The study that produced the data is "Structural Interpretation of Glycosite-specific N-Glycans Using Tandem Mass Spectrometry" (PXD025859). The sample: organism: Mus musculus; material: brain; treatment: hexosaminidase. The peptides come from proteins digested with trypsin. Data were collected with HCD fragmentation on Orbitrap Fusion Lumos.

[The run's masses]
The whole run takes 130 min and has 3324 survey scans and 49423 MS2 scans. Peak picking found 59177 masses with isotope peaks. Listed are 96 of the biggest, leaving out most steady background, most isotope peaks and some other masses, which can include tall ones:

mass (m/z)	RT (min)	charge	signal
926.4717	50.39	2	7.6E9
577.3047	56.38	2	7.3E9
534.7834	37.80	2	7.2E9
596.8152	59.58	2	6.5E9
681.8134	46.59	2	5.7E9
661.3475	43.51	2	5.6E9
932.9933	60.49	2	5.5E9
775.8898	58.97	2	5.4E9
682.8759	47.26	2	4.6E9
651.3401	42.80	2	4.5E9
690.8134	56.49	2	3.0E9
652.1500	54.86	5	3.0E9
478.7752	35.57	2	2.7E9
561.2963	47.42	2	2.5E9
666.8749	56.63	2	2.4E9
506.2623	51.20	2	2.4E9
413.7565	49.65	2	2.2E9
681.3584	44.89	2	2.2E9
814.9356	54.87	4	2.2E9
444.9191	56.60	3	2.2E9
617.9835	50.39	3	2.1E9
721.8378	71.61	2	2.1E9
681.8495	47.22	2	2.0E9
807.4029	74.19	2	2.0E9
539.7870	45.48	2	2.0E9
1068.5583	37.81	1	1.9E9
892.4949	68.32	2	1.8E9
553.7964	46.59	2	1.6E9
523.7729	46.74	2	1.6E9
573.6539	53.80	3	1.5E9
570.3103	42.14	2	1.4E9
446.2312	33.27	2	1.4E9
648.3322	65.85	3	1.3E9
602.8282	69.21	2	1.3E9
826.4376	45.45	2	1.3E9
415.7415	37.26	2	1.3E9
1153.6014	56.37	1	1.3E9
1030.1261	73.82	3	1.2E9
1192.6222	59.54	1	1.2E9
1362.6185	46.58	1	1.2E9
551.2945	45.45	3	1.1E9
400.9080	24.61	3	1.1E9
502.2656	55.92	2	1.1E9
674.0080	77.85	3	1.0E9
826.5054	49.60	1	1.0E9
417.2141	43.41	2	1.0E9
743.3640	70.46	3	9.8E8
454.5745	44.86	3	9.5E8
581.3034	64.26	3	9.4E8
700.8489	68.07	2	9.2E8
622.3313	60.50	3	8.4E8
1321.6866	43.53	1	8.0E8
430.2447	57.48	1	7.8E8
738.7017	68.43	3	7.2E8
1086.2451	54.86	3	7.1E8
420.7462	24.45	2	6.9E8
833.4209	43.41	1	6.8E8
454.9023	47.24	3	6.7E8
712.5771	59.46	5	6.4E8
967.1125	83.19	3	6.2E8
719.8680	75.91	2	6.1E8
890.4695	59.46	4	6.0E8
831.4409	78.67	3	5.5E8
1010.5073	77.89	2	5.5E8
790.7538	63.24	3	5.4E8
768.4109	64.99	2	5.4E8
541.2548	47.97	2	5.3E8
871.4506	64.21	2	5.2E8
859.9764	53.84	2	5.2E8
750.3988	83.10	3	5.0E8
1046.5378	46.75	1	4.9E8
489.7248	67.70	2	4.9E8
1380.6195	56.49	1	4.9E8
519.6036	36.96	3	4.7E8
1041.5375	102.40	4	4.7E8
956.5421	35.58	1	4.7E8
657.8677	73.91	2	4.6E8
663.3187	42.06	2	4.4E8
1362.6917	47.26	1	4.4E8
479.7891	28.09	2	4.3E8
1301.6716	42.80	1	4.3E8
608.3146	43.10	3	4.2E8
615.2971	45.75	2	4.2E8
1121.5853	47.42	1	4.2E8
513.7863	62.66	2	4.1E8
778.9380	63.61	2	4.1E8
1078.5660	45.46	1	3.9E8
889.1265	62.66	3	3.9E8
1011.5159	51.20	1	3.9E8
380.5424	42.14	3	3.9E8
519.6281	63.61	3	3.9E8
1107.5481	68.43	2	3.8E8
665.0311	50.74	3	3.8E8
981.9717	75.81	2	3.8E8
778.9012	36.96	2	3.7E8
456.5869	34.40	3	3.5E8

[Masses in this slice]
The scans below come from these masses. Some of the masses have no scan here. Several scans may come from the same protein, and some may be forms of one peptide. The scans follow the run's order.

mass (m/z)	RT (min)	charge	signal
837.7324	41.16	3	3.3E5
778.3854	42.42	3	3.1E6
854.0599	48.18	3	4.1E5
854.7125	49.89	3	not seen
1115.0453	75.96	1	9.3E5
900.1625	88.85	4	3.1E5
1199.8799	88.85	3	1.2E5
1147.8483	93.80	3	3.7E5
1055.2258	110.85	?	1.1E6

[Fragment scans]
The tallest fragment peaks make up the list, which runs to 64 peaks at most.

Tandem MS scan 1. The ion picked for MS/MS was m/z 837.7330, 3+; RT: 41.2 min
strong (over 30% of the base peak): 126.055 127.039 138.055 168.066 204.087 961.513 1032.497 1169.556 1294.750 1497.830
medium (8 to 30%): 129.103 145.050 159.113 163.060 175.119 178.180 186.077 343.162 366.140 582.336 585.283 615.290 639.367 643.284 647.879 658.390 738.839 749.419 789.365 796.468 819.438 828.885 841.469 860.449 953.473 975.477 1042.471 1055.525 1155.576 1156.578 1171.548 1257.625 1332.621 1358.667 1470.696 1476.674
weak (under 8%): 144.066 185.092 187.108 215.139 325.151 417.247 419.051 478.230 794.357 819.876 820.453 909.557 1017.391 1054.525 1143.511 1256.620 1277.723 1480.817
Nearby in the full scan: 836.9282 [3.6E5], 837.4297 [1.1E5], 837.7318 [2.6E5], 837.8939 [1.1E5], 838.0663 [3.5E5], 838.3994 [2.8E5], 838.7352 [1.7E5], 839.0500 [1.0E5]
Proposed peptide: LTGN[+1216.4229]LTIQVAHK
Confidence: strong
Annotation: y1-H2O 129.103, HexNAc fragment oxonium 138.055, HexNAc fragment oxonium 144.066, HexNAc-2H2O oxonium 168.066, HexNAc-H2O oxonium 186.077, HexNAc oxonium 204.087, b2 215.139, HexHexNAc oxonium 366.140, y5 582.336, Y0²⁺ 647.879, Y1²⁺ 749.419, y7 796.468, y8 909.557, Y0 1294.750, Y1 1497.830

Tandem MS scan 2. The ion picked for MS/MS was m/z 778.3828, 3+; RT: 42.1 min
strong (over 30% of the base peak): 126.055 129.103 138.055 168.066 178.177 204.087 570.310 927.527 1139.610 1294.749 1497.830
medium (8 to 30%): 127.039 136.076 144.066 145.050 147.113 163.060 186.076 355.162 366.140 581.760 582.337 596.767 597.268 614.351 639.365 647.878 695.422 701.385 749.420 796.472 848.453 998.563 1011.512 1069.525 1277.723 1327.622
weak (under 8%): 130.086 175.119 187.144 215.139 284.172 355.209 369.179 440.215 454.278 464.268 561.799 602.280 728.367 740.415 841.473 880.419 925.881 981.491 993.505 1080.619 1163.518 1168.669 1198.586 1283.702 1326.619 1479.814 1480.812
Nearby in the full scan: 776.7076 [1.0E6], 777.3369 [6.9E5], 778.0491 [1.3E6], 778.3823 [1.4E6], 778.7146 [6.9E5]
Proposed peptide: LTGN[+1038.3751]LTIQVAHK
Confidence: strong
Annotation: y1-H2O 129.103, y1-NH3 130.086, HexNAc fragment oxonium 138.055, HexNAc fragment oxonium 144.066, y1 147.113, HexNAc-2H2O oxonium 168.066, HexNAc-H2O oxonium 186.076, a2 187.144, HexNAc oxonium 204.087, b2 215.139, y2 284.172, y3 355.209, HexHexNAc oxonium 366.140, b4-NH3 369.179, y4 454.278, y5 582.337, Y0²⁺ 647.878, y6 695.422, Y1²⁺ 749.420, y7 796.472, b8 841.473, y10 1080.619, Y0 1294.749, Y1 1497.830

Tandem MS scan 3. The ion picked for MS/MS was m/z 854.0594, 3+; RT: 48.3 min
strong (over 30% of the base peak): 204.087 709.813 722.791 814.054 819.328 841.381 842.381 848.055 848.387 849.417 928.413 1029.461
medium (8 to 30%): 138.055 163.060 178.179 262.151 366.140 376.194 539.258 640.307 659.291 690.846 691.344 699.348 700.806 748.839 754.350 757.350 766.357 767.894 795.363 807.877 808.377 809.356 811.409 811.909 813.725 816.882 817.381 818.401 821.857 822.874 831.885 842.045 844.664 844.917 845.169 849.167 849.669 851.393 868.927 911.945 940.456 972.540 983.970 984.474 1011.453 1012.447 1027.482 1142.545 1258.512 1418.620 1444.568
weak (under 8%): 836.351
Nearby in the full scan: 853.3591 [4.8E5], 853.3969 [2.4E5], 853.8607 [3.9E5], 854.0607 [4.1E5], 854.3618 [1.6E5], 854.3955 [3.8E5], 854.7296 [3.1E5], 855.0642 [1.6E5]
Proposed peptide: AFHTEISSSENNTLTSSNTYNSR
Confidence: very strong
Annotation: y2 262.151, y3 376.194, y4 539.258, y5 640.307, b12²⁺ 659.291, b6 699.348, b13-H2O²⁺ 700.806, b13²⁺ 709.813, y6 754.350, b14-H2O²⁺ 757.350, b14²⁺ 766.357, b15-H2O²⁺ 807.877, b15-H2O²⁺ isotope 808.377, b15²⁺ 816.882, b15²⁺ isotope 817.381, y7 841.381, prec-H2O³⁺ 848.055, prec-NH3³⁺ 848.387, b16-H2O²⁺ 851.393, y8 928.413, b19²⁺ 1011.453, y9 1029.461, y10 1142.545, b13 1418.620

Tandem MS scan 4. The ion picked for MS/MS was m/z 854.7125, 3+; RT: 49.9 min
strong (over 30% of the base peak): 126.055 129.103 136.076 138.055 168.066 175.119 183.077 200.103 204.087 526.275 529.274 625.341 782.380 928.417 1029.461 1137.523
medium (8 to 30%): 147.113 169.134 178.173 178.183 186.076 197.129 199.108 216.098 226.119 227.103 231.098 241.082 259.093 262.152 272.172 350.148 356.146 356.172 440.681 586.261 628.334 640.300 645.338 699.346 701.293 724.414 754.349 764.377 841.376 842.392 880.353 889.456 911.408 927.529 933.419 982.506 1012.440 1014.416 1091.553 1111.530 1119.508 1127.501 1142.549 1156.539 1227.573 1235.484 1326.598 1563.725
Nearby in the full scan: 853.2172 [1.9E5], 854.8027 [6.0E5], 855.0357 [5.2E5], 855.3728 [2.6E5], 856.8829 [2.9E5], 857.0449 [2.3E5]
Against scan 3, the neutral mass is about 1.96 Da heavier. The peaks in common include scan 3's b6, y2, y5, y6, y7, y8, y9 and y10. Moved by the same mass, divided by the ion's charge: that scan's b19²⁺ to 1012.440.
Proposed peptide: AFHTEISSSEN[+0.9840]N[+0.9840]TLTSSNTYNSR
Confidence: moderate
Other contenders: AFHTEISSSEN[+0.9840]NTLTSSNTYNSR as its M+1 isotope (very weak); AFHTEISSSENN[+0.9840]TLTSSNTYNSR as its M+1 isotope (very weak)
Annotation for the first candidate: Imm-Y 136.076, y1 175.119, y2 262.152, b3 356.172, b5 586.261, y5 640.300, b6 699.346, y6 754.349, y7 841.376, y8 928.417, b19²⁺ 1012.440, y9 1029.461, y10 1142.549

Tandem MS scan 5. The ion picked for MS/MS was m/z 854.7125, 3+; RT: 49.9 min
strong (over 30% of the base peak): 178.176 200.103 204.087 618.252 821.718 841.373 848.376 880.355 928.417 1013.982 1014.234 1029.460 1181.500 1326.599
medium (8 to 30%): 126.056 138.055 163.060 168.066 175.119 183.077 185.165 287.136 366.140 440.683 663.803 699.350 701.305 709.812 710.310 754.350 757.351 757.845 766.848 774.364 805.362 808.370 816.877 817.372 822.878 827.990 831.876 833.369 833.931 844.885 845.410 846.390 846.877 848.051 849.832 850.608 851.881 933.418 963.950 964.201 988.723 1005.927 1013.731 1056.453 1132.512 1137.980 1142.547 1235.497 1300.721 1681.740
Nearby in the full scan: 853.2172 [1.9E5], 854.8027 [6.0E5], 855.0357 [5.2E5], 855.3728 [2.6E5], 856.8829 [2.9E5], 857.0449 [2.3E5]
Proposed peptide: AFHTEISSSEN[+0.9840]NTLTSSNTYNSR as its M+1 isotope
Confidence: weak
Other contenders: AFHTEISSSENN[+0.9840]TLTSSNTYNSR as its M+1 isotope (very weak)
Annotation for the first candidate: y1 175.119, b6 699.350, b13-H2O²⁺ 701.305, b13²⁺ 710.310, y6 754.350, b14-H2O²⁺ 757.845, b14²⁺ 766.848, b15-H2O²⁺ 808.370, b15²⁺ 817.372, y7 841.373, prec-H2O³⁺ 848.376, b16-H2O²⁺ 851.881, y8 928.417, y9 1029.460, y10 1142.547

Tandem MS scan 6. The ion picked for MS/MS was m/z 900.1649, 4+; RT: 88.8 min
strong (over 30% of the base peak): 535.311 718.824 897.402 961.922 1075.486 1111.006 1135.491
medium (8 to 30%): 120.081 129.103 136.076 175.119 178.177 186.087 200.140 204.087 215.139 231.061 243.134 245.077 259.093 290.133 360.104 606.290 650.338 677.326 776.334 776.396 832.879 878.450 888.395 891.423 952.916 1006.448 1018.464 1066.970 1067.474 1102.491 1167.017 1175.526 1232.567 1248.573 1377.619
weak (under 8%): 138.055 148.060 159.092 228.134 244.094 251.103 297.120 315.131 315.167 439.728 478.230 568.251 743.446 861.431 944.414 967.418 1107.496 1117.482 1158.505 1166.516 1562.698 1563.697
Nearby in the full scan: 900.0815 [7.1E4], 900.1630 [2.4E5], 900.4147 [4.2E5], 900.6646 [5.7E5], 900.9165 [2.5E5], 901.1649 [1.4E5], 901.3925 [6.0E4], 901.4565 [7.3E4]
Proposed peptide: KADYQAVDDEIEANIEEIDANEEDIDDGFRR
Confidence: very strong
Annotation: Imm-F 120.081, Imm-Y 136.076, y1 175.119, AN internal 186.087, b2 200.140, EI-CO internal 215.139, NI internal 228.134, DD internal 231.061, EI internal 243.134, NE internal 244.094, DE internal 245.077, EE internal 259.093, EAN-H2O internal 297.120, EAN internal 315.131, b3 315.167, DDE internal 360.104, y7²⁺ 439.728, b4 478.230, y4 535.311, b10²⁺ 568.251, b5 606.290, y5 650.338, b6 677.326, y12²⁺ 718.824, y13²⁺ 776.334, b7 776.396, y14²⁺ 832.879, y7 878.450, y15-H2O²⁺ 888.395, b8 891.423, y15²⁺ 897.402, y16-H2O²⁺ 952.916, y16²⁺ 961.922, b9 1006.448, y17²⁺ 1018.464, y18-NH3²⁺ 1066.970, y18-NH3²⁺ isotope 1067.474, y18²⁺ 1075.486, y19-NH3²⁺ 1102.491, a10 1107.496, y19²⁺ 1111.006, b10-H2O 1117.482, b10 1135.491, y20-H2O²⁺ 1166.516, y20-NH3²⁺ 1167.017, y20²⁺ 1175.526, b11 1248.573, b12 1377.619, b14 1562.698, b14 isotope 1563.697

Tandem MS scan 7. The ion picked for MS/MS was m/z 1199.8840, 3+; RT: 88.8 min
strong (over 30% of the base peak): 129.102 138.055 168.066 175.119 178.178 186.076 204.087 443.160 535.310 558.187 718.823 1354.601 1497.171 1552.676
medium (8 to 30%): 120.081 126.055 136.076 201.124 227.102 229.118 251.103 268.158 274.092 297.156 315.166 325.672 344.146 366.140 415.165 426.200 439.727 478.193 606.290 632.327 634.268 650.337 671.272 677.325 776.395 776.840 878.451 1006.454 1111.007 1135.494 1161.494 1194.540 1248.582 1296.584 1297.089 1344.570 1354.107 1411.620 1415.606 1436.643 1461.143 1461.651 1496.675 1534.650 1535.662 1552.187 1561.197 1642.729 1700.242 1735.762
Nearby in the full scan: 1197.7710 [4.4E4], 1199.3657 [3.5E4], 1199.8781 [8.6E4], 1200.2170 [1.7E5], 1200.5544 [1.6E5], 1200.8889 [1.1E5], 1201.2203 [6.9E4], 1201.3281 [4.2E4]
Same neutral mass as scan 6, in a different charge state and at about the same time. The peaks in common include scan 6's b11, y1, y4, y5, y7, y7²⁺, y12²⁺ and y19²⁺.
Proposed peptide: KADYQAVDDEIEANIEEIDANEEDIDDGFRR
Confidence: strong
Annotation: Imm-F 120.081, Imm-Y 136.076, y1 175.119, y4²⁺ 268.158, b3-H2O 297.156, b3 315.166, y5²⁺ 325.672, DID internal 344.146, y7²⁺ 439.727, ADYQ internal 478.193, y4 535.310, b5 606.290, y5-H2O 632.327, y5 650.337, b6 677.325, y12²⁺ 718.823, b7 776.395, y7 878.451, b9 1006.454, y19²⁺ 1111.007, b10 1135.494, b11 1248.582, y22²⁺ 1296.584, y22²⁺ isotope 1297.089, y23²⁺ 1354.107, y23²⁺ isotope 1354.601, y24²⁺ 1411.620, y12 1436.643, y25²⁺ 1461.143, y25²⁺ isotope 1461.651, y26²⁺ 1496.675, y26²⁺ isotope 1497.171, y13-NH3 1534.650, y13-NH3 isotope 1535.662, y27-NH3²⁺ 1552.187, y27-NH3²⁺ isotope 1552.676

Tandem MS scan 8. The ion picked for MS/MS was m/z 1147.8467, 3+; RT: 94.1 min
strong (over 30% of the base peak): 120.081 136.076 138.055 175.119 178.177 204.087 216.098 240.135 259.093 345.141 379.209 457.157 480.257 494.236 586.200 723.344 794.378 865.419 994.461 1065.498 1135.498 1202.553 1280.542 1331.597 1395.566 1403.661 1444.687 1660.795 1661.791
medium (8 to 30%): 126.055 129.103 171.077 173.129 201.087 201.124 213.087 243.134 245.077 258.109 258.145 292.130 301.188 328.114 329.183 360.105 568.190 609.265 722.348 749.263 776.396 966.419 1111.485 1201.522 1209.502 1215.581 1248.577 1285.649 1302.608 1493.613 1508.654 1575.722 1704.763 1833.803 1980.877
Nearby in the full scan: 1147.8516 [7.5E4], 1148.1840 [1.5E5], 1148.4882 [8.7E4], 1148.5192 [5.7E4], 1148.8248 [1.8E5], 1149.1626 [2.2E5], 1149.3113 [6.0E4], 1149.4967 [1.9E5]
Compared with scan 7, the neutral mass is about 156.11 Da lighter. Shared peaks include scan 7's b7, b10, b11 and y1. Moved by the same mass: that scan's y5 to 494.236 (y4 here), y7 to 722.348 (y6 here), y12 to 1280.542 (y11 here).
Proposed peptide: KADYQAVDDEIEANIEEIDANEEDIDDGFR
Confidence: strong
Annotation: Imm-F 120.081, Imm-Y 136.076, y1 175.119, DDE internal 360.105, y3 379.209, y4 494.236, y5 609.265, y6 722.348, b7 776.396, y8 966.419, b10 1135.498, y10 1209.502, b11 1248.577, y11 1280.542, y12 1395.566, y13 1508.654
Looks chimeric with: LSGAEPDDEEYQEFEEMLEHAEAAQDFASR, charge 3, m/z 1148.49; its peaks: b2 201.124, b3 258.145, b4 329.183, y4 480.257, y6 723.344, y7 794.378, y8 865.419, y9 994.461, y10 1065.498, y11 1202.553, y12 1331.597, y13 1444.687, y14 1575.722, y15 1704.763, y16 1833.803, y17 1980.877

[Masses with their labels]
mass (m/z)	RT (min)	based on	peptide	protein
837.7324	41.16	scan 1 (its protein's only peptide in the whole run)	LTGN[+1216.4229]LTIQVAHK	Plxna2 (rests on one peptide)
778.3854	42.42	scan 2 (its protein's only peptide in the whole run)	LTGN[+1038.3751]LTIQVAHK	Plxna2 (rests on one peptide)
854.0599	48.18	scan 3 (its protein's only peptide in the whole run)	AFHTEISSSENNTLTSSNTYNSR	Igsf11 (rests on one peptide)
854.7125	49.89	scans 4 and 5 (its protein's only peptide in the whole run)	AFHTEISSSEN[+0.9840]N[+0.9840]TLTSSNTYNSR (uncertain)	Igsf11 (rests on one peptide)
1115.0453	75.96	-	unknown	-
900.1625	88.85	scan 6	KADYQAVDDEIEANIEEIDANEEDIDDGFRR	Capn2
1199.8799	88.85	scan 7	KADYQAVDDEIEANIEEIDANEEDIDDGFRR	Capn2
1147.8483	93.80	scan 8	KADYQAVDDEIEANIEEIDANEEDIDDGFR	Capn2
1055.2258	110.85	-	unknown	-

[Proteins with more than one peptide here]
- Scans 6, 7 and 8: 2 peptides of Calpain-2 catalytic subunit (Capn2, O08529). These scans cover residues 506-536 of its 700 residues.